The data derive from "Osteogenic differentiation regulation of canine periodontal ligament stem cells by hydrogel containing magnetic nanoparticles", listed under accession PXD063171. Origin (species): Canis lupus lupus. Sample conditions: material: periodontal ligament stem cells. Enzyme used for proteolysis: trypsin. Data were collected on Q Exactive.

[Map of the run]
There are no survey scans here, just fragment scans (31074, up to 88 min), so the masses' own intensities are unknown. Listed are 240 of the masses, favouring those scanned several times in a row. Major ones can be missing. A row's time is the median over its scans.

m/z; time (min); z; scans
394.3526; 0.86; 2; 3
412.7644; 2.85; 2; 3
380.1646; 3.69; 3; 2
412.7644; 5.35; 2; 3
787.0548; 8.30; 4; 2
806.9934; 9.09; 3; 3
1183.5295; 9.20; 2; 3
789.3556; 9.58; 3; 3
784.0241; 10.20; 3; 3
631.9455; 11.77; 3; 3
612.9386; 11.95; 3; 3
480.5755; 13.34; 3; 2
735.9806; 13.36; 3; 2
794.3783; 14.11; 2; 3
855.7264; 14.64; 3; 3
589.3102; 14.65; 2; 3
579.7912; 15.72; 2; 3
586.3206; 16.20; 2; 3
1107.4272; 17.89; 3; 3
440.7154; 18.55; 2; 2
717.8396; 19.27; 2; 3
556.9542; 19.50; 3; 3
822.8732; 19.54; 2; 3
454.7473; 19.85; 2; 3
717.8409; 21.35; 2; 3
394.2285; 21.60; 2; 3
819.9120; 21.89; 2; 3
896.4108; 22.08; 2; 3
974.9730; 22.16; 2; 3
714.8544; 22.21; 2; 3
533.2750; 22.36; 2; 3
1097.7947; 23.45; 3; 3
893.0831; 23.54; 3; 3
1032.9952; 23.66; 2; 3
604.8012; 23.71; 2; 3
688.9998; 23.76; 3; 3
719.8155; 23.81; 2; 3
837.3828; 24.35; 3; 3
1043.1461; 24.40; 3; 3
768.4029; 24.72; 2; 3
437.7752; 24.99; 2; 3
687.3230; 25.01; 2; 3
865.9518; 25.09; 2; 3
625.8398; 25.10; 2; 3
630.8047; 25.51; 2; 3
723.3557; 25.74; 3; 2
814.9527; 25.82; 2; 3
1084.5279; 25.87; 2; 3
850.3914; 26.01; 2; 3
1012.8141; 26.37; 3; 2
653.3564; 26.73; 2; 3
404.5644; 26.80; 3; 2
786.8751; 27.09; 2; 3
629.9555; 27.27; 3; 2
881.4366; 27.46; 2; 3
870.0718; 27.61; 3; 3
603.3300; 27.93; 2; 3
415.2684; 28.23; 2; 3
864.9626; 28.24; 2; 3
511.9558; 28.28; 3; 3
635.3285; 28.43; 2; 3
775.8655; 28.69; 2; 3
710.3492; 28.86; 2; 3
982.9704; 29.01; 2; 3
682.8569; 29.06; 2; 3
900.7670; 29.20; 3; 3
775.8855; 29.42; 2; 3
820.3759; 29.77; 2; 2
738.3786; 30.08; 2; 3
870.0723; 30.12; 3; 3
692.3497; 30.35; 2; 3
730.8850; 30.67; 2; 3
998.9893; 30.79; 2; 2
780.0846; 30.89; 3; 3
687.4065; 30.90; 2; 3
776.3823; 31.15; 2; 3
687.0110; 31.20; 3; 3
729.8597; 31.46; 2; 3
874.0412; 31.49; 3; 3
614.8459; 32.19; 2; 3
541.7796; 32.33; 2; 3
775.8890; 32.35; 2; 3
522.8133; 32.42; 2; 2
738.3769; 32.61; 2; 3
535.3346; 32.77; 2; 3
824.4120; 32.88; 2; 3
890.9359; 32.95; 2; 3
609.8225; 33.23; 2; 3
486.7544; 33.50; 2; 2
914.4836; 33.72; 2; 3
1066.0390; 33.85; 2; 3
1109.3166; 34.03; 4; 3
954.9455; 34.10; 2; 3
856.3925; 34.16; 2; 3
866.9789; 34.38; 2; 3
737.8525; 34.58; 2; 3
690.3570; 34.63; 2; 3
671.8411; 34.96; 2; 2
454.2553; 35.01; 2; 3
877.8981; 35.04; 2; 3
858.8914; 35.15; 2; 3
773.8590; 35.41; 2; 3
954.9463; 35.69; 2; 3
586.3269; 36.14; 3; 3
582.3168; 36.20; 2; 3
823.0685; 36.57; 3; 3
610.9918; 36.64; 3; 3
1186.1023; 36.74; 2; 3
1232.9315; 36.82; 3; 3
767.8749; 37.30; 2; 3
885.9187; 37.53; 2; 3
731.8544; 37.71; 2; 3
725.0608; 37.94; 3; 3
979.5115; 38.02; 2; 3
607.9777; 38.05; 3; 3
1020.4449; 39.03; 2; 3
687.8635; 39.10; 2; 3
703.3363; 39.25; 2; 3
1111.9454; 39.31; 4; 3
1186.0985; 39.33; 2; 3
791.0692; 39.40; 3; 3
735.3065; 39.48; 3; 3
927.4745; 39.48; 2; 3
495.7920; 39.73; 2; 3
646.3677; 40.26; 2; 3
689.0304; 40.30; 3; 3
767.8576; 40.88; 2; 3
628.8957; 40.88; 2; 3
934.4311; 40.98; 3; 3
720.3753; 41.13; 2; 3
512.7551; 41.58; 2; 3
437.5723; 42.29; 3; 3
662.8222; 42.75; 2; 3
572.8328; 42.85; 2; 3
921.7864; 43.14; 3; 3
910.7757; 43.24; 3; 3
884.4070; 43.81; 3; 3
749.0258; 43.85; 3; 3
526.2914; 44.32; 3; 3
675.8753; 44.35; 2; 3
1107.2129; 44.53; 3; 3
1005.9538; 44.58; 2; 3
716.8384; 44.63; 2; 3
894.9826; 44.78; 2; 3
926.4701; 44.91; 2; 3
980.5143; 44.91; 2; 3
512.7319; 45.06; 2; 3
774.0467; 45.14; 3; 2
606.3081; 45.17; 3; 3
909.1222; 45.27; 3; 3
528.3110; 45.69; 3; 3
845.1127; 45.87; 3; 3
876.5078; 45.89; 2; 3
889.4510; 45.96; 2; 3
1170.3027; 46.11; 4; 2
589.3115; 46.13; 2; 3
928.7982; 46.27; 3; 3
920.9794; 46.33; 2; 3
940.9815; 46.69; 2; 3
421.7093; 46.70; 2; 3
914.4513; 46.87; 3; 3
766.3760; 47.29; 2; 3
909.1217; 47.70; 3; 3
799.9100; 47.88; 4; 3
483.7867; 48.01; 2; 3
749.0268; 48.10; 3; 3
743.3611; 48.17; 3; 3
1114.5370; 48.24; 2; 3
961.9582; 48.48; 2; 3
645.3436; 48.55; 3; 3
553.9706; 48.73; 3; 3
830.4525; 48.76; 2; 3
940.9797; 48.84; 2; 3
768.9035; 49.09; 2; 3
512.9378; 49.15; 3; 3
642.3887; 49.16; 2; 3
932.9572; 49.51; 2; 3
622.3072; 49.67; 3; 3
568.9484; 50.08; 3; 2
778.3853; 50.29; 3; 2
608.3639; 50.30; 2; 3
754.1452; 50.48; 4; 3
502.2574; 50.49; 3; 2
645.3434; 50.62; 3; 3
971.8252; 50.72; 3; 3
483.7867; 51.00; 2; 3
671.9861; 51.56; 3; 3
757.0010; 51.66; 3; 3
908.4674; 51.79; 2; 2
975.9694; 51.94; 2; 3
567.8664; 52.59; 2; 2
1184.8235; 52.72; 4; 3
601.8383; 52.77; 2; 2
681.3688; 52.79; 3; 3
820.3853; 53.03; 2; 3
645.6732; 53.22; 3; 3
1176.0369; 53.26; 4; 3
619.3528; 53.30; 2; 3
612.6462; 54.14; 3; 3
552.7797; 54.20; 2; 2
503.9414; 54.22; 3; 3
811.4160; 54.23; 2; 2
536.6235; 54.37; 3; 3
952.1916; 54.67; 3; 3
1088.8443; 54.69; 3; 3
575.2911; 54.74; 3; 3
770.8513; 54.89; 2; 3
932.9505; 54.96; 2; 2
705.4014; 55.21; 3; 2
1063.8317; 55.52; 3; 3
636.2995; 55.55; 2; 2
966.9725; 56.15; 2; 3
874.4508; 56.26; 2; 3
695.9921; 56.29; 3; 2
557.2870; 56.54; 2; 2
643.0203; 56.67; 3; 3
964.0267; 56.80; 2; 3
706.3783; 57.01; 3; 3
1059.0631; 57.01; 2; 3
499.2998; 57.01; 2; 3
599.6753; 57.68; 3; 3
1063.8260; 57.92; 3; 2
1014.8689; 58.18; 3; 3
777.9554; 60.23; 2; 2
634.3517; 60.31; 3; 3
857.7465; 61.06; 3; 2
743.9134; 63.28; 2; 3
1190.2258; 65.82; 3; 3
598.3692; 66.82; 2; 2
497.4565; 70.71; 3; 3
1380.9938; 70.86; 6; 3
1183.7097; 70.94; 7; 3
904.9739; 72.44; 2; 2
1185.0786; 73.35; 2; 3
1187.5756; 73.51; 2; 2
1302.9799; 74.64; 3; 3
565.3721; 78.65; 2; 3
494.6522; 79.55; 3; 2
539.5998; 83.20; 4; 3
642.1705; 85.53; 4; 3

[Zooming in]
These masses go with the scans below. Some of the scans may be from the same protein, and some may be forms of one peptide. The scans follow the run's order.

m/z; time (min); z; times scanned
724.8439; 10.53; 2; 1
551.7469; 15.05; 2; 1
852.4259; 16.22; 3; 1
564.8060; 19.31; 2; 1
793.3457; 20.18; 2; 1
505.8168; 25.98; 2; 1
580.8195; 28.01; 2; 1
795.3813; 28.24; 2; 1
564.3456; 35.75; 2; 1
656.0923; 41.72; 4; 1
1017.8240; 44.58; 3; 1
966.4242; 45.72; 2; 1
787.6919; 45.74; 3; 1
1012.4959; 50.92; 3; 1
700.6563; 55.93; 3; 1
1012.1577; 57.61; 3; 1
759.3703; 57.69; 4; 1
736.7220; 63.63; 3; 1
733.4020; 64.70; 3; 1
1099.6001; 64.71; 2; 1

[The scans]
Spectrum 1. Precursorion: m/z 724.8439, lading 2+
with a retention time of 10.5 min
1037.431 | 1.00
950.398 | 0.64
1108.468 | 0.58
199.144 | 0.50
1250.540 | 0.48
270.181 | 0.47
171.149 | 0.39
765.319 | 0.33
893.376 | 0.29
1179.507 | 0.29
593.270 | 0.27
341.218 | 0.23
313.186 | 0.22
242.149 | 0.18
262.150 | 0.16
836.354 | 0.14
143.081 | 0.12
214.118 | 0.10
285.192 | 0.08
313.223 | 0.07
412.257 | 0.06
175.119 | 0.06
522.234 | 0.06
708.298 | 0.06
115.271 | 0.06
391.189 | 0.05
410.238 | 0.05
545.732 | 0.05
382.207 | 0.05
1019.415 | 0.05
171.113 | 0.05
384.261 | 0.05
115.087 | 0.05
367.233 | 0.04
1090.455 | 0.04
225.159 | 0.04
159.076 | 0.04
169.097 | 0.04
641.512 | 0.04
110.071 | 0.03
Ion assignments: 115.09: int AA-CO; 143.08: int AA; 159.08: int AS; 171.11: int VA; 171.15: a2; 175.12: y1; 199.14: b2; 214.12: int AAA; 242.15: int VAA; 262.15: y2; 270.18: b3; 313.19: int VAAA; 313.22: a4; 341.22: b4; 384.26: a5; 391.19: y3; 412.26: b5; 522.23: y4; 545.73: y12-H2O++; 593.27: y5; 708.30: y6; 765.32: y7; 836.35: y8; 893.38: y9; 950.40: y10; 1019.42: y11-H2O; 1037.43: y11; 1090.46: y12-H2O; 1108.47: y12; 1179.51: y13; 1250.54: y14
Peptide call: VVAAASGGAGDAMESR (secure)

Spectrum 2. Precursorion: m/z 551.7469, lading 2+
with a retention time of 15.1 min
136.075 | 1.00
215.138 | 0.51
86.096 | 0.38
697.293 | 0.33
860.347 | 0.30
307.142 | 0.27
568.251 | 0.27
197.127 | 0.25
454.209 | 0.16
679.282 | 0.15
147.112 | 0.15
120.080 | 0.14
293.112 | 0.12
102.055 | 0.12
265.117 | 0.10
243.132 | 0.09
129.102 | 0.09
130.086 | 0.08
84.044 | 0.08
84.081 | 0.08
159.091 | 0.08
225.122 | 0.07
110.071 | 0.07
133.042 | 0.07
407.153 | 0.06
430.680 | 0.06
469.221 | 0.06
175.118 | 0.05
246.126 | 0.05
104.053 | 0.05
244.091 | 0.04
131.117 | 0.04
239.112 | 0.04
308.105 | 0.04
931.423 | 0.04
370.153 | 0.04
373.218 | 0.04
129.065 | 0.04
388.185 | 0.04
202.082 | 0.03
Ion assignments: 84.04: immonium E-H2O; 84.08: immonium K-NH3; 86.10: immonium L/I; 102.06: a1; 120.08: immonium F; 129.10: y1-H2O; 130.09: y1-NH3; 133.04: immonium C(cam); 136.08: immonium Y; 147.11: y1; 215.14: a2; 225.12: b2-H2O; 243.13: b2; 244.09: int EN; 265.12: int YE-CO; 293.11: int YE; 307.14: y2; 308.11: int FC[+57.0215]; 388.19: b3-H2O; 407.15: int YEN; 430.68: y6++; 454.21: y3; 568.25: y4; 679.28: y5-H2O; 697.29: y5; 860.35: y6
Peptide call: ELYENFC[+57.0215]K (secure)

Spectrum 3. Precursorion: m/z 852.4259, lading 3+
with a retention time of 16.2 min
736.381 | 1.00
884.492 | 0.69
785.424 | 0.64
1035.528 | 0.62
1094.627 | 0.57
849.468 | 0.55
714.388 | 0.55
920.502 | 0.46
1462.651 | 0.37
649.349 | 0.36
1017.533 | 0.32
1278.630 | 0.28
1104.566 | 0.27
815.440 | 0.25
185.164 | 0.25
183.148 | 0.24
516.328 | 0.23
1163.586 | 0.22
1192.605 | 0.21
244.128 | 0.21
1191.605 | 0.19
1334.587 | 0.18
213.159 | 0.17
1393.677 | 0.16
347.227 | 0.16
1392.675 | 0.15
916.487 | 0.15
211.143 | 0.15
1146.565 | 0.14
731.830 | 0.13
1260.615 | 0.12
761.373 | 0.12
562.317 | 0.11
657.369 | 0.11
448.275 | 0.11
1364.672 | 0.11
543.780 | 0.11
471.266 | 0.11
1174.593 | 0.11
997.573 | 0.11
Ion assignments: 185.16: a2; 213.16: b2; 347.23: y3; 448.28: y4; 516.33: b4; 543.78: b10-H2O++; 562.32: y5; 649.35: y6; 736.38: y7; 815.44: b7; 849.47: y8; 916.49: b8; 920.50: y9; 1017.53: b9; 1035.53: y10; 1104.57: b10; 1146.57: y11-NH3; 1163.59: y11; 1191.61: b11; 1192.61: b11 13C; 1260.62: b12-H2O; 1278.63: b12; 1364.67: y13; 1392.68: b13; 1393.68: b13 13C
Peptide call: VLFRPSDTTSSSNQDALSSNTSLK (secure)

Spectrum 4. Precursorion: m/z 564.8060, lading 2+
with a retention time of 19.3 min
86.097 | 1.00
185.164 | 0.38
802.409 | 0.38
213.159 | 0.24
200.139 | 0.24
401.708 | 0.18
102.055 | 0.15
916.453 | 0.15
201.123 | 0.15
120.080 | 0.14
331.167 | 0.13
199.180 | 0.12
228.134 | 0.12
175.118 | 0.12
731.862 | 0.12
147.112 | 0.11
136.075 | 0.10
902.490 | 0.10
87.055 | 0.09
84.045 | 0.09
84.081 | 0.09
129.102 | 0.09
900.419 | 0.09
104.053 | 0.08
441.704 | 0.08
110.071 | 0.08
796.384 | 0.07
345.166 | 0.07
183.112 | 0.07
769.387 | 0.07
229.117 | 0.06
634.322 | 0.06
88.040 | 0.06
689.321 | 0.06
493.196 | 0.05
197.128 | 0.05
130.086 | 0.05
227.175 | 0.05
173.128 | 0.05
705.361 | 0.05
Ion assignments: 84.05: immonium E-H2O; 84.08: immonium K-NH3; 86.10: immonium L/I; 87.06: immonium N; 102.06: immonium E; 104.05: immonium M; 129.10: y1-H2O; 130.09: y1-NH3; 147.11: y1; 185.16: a2; 200.14: int LN-CO; 213.16: b2; 228.13: int LN; 401.71: y7++; 634.32: y5; 705.36: y6; 802.41: y7; 916.45: y8
Peptide call: VLNPANLMEK (secure)

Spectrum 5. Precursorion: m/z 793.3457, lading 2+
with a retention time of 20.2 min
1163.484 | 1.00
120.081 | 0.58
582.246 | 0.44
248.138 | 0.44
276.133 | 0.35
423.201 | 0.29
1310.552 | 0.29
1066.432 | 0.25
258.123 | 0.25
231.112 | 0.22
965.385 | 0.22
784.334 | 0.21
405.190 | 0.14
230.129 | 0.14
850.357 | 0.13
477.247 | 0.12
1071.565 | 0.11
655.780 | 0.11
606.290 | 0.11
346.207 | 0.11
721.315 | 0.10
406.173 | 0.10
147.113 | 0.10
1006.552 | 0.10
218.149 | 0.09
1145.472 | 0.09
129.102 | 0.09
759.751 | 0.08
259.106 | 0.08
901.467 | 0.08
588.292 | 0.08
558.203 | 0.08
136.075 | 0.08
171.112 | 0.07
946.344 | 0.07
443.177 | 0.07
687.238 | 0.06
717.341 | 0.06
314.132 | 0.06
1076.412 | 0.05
Ion assignments: 120.08: immonium F; 129.10: y1-H2O; 147.11: y1; 218.15: y2; 248.14: a2; 258.12: b2-H2O; 259.11: b2-NH3; 276.13: b2; 314.13: int PTD; 346.21: y4; 405.19: b3-H2O; 406.17: b3-NH3; 423.20: b3; 443.18: int PTDE; 477.25: y5; 558.20: int PTDED; 582.25: y11++; 606.29: y6; 655.78: y12++; 721.32: y7; 784.33: precursor-H2O++; 850.36: y8; 965.39: y9; 1066.43: y10; 1145.47: y11-H2O; 1163.48: y11; 1310.55: y12
Peptide call: QFFPTDEDEMGAAK (secure)

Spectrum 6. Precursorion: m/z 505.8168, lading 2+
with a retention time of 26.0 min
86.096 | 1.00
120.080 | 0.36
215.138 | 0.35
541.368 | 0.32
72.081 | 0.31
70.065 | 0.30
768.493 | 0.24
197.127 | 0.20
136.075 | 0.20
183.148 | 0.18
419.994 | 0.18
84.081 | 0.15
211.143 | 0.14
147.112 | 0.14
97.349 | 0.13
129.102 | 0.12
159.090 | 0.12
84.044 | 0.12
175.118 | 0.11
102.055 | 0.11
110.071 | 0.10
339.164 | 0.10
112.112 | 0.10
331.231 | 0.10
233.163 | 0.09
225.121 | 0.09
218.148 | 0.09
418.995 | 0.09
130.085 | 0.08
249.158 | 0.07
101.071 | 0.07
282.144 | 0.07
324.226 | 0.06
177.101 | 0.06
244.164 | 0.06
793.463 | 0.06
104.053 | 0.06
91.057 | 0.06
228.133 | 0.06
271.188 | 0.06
Ion assignments: 70.07: immonium P; 84.04: immonium E-H2O; 84.08: immonium K-NH3; 86.10: immonium L/I; 102.06: a1; 129.10: y1-H2O; 130.09: y1-NH3; 147.11: y1; 183.15: int LP-CO; 211.14: int LP; 215.14: a2; 218.15: y2; 225.12: b2-H2O; 228.13: int LGG; 271.19: y5++; 282.14: b3-H2O; 324.23: int LPI; 331.23: y3; 339.16: b4-H2O; 541.37: y5; 768.49: y8
Peptide call: ELGGLPIIAK (secure)

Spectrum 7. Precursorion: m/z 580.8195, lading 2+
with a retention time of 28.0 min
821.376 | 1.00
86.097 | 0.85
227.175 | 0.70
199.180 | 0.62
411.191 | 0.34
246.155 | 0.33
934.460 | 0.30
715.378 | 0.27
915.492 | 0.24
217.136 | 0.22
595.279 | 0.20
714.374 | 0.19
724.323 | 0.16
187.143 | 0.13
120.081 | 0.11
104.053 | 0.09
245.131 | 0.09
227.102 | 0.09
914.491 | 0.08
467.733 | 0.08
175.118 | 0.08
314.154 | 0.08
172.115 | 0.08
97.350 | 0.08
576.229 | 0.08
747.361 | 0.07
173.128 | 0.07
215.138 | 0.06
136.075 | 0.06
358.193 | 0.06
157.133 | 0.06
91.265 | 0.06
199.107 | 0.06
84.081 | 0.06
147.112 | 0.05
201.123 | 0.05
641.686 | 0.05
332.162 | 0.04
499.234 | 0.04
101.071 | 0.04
Ion assignments: 86.10: immonium L/I; 120.08: immonium F; 175.12: y1; 199.11: int PE-CO; 199.18: a2; 227.10: int PE; 227.18: b2; 246.16: y2; 411.19: y7++; 467.73: y8++; 576.23: int PESFD; 595.28: y5; 724.32: y6; 821.38: y7; 934.46: y8
Peptide call: LILPESFDAR (secure)

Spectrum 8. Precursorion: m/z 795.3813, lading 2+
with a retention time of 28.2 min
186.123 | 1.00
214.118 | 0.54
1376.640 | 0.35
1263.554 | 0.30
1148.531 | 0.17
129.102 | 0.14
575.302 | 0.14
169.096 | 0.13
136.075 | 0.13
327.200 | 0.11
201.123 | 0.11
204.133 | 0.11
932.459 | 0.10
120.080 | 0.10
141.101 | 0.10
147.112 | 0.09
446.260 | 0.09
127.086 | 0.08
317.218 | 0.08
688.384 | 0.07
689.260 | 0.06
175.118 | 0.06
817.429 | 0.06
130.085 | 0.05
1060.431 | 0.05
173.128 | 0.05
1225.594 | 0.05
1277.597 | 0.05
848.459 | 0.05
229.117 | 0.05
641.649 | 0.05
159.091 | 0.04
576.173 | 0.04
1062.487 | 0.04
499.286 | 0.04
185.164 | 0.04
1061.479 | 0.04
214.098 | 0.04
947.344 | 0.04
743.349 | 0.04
Ion assignments: 129.10: y1-H2O; 130.09: y1-NH3; 147.11: y1; 186.12: a2; 201.12: int LD-CO; 204.13: y2; 214.12: b2; 229.12: int LD; 317.22: y3; 327.20: b3; 446.26: y4; 575.30: y5; 688.38: y6; 817.43: y7; 932.46: y8; 1148.53: y10; 1263.55: y11; 1376.64: y12
Peptide call: NVLDSEDEIEELGK (secure)

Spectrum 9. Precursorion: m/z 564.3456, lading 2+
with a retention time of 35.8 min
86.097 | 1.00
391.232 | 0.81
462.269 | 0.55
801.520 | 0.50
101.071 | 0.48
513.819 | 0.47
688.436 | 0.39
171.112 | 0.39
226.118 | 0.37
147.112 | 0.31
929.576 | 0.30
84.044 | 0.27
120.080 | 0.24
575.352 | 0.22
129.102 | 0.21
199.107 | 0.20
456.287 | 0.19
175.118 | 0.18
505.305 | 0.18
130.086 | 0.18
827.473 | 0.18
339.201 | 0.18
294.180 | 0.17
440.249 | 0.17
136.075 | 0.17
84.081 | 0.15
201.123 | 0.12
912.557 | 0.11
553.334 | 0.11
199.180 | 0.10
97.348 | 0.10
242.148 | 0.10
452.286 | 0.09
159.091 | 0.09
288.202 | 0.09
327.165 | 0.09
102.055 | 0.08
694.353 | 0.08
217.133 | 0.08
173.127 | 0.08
Ion assignments: 84.04: immonium Q-NH3; 84.08: immonium K-NH3; 86.10: immonium L/I; 101.07: immonium Q; 120.08: immonium F; 129.10: y1-H2O; 130.09: y1-NH3; 147.11: y1; 171.11: a2; 199.11: b2; 226.12: int PQ; 242.15: int QL; 294.18: y2; 327.17: b3; 339.20: int PQL; 391.23: y3; 440.25: b4; 452.29: int PQLL; 462.27: y4; 505.31: y9-NH3++; 513.82: y9++; 553.33: b5; 575.35: y5; 688.44: y6; 801.52: y7; 912.56: y8-NH3; 929.58: y8
Peptide call: TPQLLIAPFK (secure)

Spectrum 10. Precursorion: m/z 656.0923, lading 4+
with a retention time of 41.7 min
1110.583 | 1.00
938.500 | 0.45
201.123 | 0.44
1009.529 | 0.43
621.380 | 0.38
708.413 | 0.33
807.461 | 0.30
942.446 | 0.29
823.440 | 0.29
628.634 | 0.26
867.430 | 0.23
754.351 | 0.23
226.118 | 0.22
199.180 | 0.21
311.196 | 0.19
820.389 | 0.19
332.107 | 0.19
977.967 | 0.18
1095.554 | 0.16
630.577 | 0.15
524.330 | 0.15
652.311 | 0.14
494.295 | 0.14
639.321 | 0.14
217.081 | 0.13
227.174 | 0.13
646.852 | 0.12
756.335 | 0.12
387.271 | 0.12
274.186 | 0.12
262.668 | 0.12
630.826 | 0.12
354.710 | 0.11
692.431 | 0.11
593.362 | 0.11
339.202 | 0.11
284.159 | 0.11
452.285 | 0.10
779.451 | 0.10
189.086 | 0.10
Ion assignments: 199.18: int LL-CO; 226.12: int PQ; 227.17: int LL; 262.67: y4++; 274.19: y2; 311.20: y5++; 339.20: int PQL; 354.71: y6++; 387.27: y3; 452.29: int PQLL; 524.33: y4; 621.38: y5; 628.63: y15+++; 630.58: y21++++; 630.83: y21++++ 13C; 652.31: y16+++; 708.41: y6; 756.34: y12++; 820.39: y13++; 823.44: y7; 942.45: y15++; 977.97: y16++
Peptide call: TPQLLIAPFKEEDEWDSPHIVR isolated at M+1 (secure)

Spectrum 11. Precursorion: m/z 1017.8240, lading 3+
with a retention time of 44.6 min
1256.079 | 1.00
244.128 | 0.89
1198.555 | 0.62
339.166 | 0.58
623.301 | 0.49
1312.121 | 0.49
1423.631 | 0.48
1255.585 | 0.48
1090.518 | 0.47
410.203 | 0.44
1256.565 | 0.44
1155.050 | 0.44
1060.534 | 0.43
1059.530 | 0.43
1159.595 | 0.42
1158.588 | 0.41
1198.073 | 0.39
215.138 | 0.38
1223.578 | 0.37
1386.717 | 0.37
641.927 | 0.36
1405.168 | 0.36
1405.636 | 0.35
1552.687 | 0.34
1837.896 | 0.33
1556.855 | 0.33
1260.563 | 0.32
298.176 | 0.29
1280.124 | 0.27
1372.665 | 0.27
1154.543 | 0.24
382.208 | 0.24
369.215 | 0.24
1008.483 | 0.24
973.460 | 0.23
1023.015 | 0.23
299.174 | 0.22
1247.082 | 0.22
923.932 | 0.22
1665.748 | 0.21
Ion assignments: 215.14: a2; 339.17: b4-H2O; 410.20: b5-H2O; 923.93: y17++; 973.46: y18++; 1090.52: y20++; 1154.54: y22++; 1155.05: y22++ 13C; 1198.07: y23++; 1223.58: y24-CH4SO++; 1247.08: y24-NH3++; 1255.59: y24++; 1256.08: y24++ 13C; 1280.12: y25-CH4SO++; 1312.12: y25++; 1405.64: y13
Peptide call: ELGGAIDSGAAYVLEQATSHM[+15.9949]GNSTQTAVR isolated at M+1 (probable)

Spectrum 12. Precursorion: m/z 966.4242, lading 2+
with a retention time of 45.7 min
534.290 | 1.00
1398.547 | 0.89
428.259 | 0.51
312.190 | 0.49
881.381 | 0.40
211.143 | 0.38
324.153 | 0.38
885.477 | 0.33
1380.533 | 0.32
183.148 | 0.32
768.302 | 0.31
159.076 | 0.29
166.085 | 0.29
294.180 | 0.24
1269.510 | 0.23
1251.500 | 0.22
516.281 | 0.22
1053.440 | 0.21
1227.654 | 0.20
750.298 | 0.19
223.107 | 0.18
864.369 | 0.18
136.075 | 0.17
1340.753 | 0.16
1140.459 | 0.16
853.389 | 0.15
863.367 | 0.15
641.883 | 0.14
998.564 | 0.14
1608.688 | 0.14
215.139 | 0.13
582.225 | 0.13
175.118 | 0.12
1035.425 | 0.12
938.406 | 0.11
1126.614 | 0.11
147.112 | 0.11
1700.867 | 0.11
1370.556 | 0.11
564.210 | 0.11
Ion assignments: 159.08: a2; 166.09: y1; 183.15: int PL-CO; 211.14: int PL; 215.14: int LT; 223.11: y2; 294.18: int PLT-H2O; 312.19: int PLT; 324.15: y3; 516.28: y5-H2O; 534.29: y5; 564.21: b6-H2O; 582.23: b6; 750.30: b7-H2O; 768.30: b7; 853.39: a8; 863.37: b8-H2O; 864.37: b8-NH3; 881.38: b8; 938.41: b9; 1035.43: b10-H2O; 1053.44: b10; 1140.46: b11; 1251.50: b12-H2O; 1269.51: b12; 1370.56: a13; 1380.53: b13-H2O; 1398.55: b13; 1608.69: b15
Peptide call: EGGHSNWLGDSEEPLTGF (secure)

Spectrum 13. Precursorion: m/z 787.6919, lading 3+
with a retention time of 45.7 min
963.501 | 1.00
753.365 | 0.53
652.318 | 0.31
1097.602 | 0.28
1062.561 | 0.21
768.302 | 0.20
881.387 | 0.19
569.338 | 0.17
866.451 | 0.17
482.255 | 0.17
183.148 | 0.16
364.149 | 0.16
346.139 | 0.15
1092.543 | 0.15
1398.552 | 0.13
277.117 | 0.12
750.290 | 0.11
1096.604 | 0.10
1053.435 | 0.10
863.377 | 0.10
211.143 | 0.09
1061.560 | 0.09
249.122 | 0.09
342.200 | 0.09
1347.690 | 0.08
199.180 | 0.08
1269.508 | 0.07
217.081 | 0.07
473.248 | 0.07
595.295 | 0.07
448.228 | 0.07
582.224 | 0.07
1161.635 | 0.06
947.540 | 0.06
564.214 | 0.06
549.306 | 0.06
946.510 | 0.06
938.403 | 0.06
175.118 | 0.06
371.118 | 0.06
Against scan 12, the neutral mass is about 429.22 Da heavier. Shared peaks include that scan's b6, b7, b8, b9, b10, b12 and b13. Moved by the same mass: that scan's y1 to 595.30 (y4 here), y2 to 652.32 (y5 here), y3 to 753.37 (y6 here), y5 to 963.50 (y8 here).
Ion assignments: 175.12: y1; 183.15: int PL-CO; 211.14: int PL; 217.08: int SE; 448.23: y3; 473.25: y8-H2O++; 482.26: y8++; 564.21: b6-H2O; 582.22: b6; 595.30: y4; 652.32: y5; 750.29: b7-H2O; 753.37: y6; 768.30: b7; 863.38: b8-H2O; 866.45: y7; 881.39: b8; 938.40: b9; 963.50: y8; 1053.44: b10; 1092.54: y9; 1269.51: b12; 1398.55: b13
Peptide call: EGGHSNWLGDSEEPLTGFSWR (secure)

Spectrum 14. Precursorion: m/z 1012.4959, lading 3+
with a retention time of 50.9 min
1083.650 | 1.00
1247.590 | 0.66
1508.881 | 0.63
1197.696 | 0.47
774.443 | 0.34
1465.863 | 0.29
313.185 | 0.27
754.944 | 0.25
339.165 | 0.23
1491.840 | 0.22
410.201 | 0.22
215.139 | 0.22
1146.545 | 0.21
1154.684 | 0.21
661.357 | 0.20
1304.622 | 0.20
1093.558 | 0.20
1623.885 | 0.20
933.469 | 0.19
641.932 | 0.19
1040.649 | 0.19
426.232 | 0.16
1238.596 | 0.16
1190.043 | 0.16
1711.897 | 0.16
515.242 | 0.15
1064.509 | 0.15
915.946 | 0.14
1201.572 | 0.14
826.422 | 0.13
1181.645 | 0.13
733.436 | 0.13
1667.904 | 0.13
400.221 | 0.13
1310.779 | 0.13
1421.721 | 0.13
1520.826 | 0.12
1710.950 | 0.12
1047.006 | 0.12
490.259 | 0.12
Ion assignments: 215.14: a2; 339.17: b4-H2O; 400.22: int QTAV; 410.20: b5-H2O; 915.95: y17++; 933.47: y9; 1047.01: y19++; 1064.51: y10; 1146.55: y22++; 1201.57: y11; 1238.60: y24-H2O++; 1247.59: y24++
Peptide call: ELGGAIDSGAAYVLEQATSHMGNSTQTAVR isolated at M+1 (uncertain)

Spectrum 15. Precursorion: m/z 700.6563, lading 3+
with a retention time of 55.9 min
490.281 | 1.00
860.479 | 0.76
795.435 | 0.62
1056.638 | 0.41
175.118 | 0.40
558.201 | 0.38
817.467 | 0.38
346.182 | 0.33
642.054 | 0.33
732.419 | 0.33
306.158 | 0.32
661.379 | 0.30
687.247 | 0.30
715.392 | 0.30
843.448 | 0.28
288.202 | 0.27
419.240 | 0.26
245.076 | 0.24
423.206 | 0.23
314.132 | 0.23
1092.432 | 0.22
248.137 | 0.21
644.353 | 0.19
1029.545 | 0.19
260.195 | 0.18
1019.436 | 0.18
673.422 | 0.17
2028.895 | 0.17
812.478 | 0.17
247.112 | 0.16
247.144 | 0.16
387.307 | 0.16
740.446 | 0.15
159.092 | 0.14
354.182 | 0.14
Ion assignments: 175.12: y1; 245.08: int DE; 248.14: a2; 306.16: y2; 314.13: int PTD; 419.24: y3; 423.21: b3; 490.28: y4; 558.20: int PTDED; 644.35: y5-NH3; 661.38: y5; 687.25: int PTDEDE; 715.39: y6-NH3; 732.42: y6; 843.45: y8-NH3; 860.48: y8; 1092.43: b9-NH3
Peptide call: QFFPTDEDEMGAAK[+43.0058]ALMR (uncertain)

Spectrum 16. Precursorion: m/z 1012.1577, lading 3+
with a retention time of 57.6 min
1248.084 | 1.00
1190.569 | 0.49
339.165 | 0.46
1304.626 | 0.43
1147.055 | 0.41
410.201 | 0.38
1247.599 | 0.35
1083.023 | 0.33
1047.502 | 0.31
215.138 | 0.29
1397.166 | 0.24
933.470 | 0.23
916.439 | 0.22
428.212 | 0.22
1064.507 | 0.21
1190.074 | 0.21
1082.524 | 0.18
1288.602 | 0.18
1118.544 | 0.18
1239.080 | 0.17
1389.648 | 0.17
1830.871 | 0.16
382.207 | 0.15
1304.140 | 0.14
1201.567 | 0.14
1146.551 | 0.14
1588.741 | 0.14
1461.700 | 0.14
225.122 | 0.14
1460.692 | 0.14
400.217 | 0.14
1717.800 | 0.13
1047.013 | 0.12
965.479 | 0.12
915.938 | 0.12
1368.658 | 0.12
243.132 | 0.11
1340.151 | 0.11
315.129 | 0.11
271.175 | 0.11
Ion assignments: 215.14: a2; 225.12: b2-H2O; 243.13: b2; 339.17: b4-H2O; 400.22: a5; 410.20: b5-H2O; 428.21: b5; 915.94: y17++; 916.44: y9-NH3; 933.47: y9; 965.48: y18++; 1047.01: y19++; 1064.51: y10; 1082.52: y20++; 1083.02: y20++ 13C; 1146.55: y22++; 1190.07: y23++; 1190.57: y23++ 13C; 1201.57: y11; 1239.08: y24-NH3++; 1247.60: y24++; 1288.60: y12; 1304.14: y25++; 1389.65: y13; 1460.69: y14; 1461.70: y14 13C; 1588.74: y15; 1717.80: y16; 1830.87: y17
Peptide call: ELGGAIDSGAAYVLEQATSHMGNSTQTAVR (secure)

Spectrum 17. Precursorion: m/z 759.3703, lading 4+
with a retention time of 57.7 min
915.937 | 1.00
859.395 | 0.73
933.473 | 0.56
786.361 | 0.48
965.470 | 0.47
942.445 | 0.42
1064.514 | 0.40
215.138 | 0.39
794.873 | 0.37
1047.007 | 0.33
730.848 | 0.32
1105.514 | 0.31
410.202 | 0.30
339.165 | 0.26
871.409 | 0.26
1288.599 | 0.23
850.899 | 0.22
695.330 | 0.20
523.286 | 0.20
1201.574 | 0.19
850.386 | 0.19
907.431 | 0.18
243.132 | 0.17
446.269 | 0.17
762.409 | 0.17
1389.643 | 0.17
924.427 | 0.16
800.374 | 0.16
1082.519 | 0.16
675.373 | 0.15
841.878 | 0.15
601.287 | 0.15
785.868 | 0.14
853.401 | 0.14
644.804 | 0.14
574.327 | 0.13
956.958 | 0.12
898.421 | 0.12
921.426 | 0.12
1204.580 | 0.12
Same neutral mass as scan 16, at another charge and at about the same time. Recurring here: that scan's y10, y11, y12, y13, y17++, y18++, y19++ and y20++.
Ion assignments: 215.14: a2; 243.13: b2; 339.17: b4-H2O; 410.20: b5-H2O; 446.27: y4; 523.29: b6-H2O; 574.33: y5; 601.29: y11++; 644.80: y12++; 675.37: y6; 695.33: y13++; 730.85: y14++; 762.41: y7; 785.87: y15-H2O++; 786.36: y15-NH3++; 794.87: y15++; 800.37: b9; 850.39: y16-H2O++; 853.40: b10-H2O; 859.40: y16++; 871.41: b10; 907.43: y17-NH3++; 915.94: y17++; 924.43: b11-H2O; 933.47: y9; 942.45: b11; 956.96: y18-NH3++; 965.47: y18++; 1047.01: y19++; 1064.51: y10; 1082.52: y20++; 1105.51: b12; 1201.57: y11; 1204.58: b13; 1288.60: y12; 1389.64: y13
Peptide call: ELGGAIDSGAAYVLEQATSHMGNSTQTAVR (secure)

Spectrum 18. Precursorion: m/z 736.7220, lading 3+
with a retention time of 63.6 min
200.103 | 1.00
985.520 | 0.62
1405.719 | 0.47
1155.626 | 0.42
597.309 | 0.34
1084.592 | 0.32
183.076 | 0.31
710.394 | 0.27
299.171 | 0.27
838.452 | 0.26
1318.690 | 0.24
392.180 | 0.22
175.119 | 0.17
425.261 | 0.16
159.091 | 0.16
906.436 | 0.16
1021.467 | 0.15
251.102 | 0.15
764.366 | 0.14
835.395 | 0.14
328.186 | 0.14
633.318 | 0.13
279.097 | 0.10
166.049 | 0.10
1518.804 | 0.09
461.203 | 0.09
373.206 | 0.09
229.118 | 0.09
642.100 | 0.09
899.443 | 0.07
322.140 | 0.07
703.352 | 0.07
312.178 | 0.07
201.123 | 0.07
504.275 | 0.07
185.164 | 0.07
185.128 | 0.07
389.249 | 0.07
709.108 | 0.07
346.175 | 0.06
Ion assignments: 175.12: y1; 183.08: b2-NH3; 200.10: b2; 201.12: int LS; 229.12: int LD; 251.10: int SY; 279.10: int DY; 299.17: b3; 312.18: y2; 322.14: int SYA; 328.19: int VLD; 392.18: int LDY; 425.26: y3; 597.31: y5; 710.39: y6; 838.45: y7; 985.52: y8; 1084.59: y9; 1155.63: y10; 1318.69: y11; 1405.72: y12; 1518.80: y13
Peptide call: AQVLDYLSYAVFQLGDLHR (secure)

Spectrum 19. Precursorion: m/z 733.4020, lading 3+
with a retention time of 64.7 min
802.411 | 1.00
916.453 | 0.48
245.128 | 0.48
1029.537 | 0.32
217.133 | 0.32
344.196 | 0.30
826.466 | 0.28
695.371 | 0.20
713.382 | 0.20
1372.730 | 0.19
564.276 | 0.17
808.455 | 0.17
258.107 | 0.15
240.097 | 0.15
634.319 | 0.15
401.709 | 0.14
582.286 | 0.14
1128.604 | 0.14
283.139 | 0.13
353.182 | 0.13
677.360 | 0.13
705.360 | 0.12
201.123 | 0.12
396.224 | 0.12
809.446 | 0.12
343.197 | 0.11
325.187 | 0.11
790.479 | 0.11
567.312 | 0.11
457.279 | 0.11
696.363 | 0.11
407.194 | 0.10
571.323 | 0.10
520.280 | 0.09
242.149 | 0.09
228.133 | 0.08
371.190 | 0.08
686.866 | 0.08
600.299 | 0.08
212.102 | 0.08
Against scan 4, the neutral mass is about 1069.59 Da heavier. Shared peaks include scan 4's y5, y6, y7, y7++ and y8.
Ion assignments: 212.10: int NP; 217.13: int PF-CO; 228.13: int LN; 240.10: b2-H2O; 242.15: int QL; 245.13: int PF; 258.11: b2; 283.14: int NPA; 325.19: int LNP; 343.20: a3; 344.20: int PFV; 353.18: y6++; 371.19: b3; 396.22: int LNPA; 401.71: y7++; 407.19: y3; 457.28: int IPFV; 520.28: y4; 571.32: int PFVLN; 582.29: b5-H2O; 600.30: b5; 634.32: y5; 686.87: y12++; 695.37: b6-H2O; 705.36: y6; 713.38: b6; 802.41: y7; 808.46: b7-H2O; 809.45: b7-NH3; 826.47: b7; 916.45: y8; 1029.54: y9; 1128.60: y10; 1372.73: y12
Peptide call: EQLQTLIPFVLNPANLMEK (secure)

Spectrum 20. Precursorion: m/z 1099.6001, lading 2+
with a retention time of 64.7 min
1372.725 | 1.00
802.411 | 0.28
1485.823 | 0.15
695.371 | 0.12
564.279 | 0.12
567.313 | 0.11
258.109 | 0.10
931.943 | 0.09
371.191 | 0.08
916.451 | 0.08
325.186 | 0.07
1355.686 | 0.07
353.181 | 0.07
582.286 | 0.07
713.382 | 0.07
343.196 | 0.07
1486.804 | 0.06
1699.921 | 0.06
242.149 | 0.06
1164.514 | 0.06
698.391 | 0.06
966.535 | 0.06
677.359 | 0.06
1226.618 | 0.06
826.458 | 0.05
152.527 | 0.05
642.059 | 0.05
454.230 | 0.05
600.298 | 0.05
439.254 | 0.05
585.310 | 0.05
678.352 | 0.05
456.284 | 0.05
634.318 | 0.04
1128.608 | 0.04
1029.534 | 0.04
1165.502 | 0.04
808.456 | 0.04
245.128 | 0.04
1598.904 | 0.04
The same neutral mass as scan 19, at another charge and at about the same time. Shared peaks include that scan's b6, b7, y5, y7, y8, y9, y10 and y12.
Ion assignments: 242.15: int QL; 245.13: int PF; 258.11: b2; 325.19: int LNP; 343.20: a3; 353.18: b3-H2O; 371.19: b3; 456.28: int LQTL; 582.29: b5-H2O; 600.30: b5; 634.32: y5; 678.35: y12-NH3++; 695.37: b6-H2O; 713.38: b6; 802.41: y7; 808.46: b7-H2O; 826.46: b7; 916.45: y8; 1029.53: y9; 1128.61: y10; 1355.69: y12-NH3; 1372.73: y12; 1485.82: y13; 1598.90: y14; 1699.92: y15
Peptide call: EQLQTLIPFVLNPANLMEK (secure)

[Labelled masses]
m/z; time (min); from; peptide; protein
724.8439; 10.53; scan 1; VVAAASGGAGDAMESR; ATL3
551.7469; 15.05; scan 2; ELYENFC[+57.0215]K; ATL3
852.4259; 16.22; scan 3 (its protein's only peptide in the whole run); VLFRPSDTTSSSNQDALSSNTSLK; MMGT1 (rests on one peptide)
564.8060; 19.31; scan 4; VLNPANLMEK; ATL3
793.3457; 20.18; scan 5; QFFPTDEDEMGAAK; P4HA2
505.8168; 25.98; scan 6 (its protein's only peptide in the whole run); ELGGLPIIAK; ARMCX1 (rests on one peptide)
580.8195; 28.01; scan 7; LILPESFDAR; Cathepsin B (A0A8C0TD03)
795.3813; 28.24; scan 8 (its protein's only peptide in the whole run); NVLDSEDEIEELGK; CHID1 (rests on one peptide)
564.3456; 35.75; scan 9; TPQLLIAPFK; P4HA2
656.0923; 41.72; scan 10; TPQLLIAPFKEEDEWDSPHIVR isolated at M+1; P4HA2
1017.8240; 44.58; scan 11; ELGGAIDSGAAYVLEQATSHM[+15.9949]GNSTQTAVR isolated at M+1; ATL3
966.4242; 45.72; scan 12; EGGHSNWLGDSEEPLTGF; ATL3
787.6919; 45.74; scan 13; EGGHSNWLGDSEEPLTGFSWR; ATL3
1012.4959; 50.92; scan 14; ELGGAIDSGAAYVLEQATSHMGNSTQTAVR isolated at M+1 (uncertain); ATL3, if the peptide is right
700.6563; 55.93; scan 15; QFFPTDEDEMGAAK[+43.0058]ALMR (only a guess); P4HA2, if the peptide is right
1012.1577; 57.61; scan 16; ELGGAIDSGAAYVLEQATSHMGNSTQTAVR; ATL3
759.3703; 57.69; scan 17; ELGGAIDSGAAYVLEQATSHMGNSTQTAVR; ATL3
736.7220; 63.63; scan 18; AQVLDYLSYAVFQLGDLHR; P4HA2
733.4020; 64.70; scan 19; EQLQTLIPFVLNPANLMEK; ATL3
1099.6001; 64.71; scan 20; EQLQTLIPFVLNPANLMEK; ATL3

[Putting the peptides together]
- Scans 1, 2, 4, 11, 12, 13, 16, 17, 19 and 20: 7 peptides of Atlastin GTPase 3 (ATL3, A0A8C0MPZ3). These scans cover residues 7-22, 89-109, 291-309, 423-430 and 498-527 of its 541 residues. Scan 14 may belong here too.
- Scans 5, 9, 10 and 18: 4 peptides of procollagen-proline 4-dioxygenase (P4HA2, A0A8C0QLQ2). These scans cover residues 121-134, 207-225 and 319-340 of its 570 residues. Scan 15 may belong here too.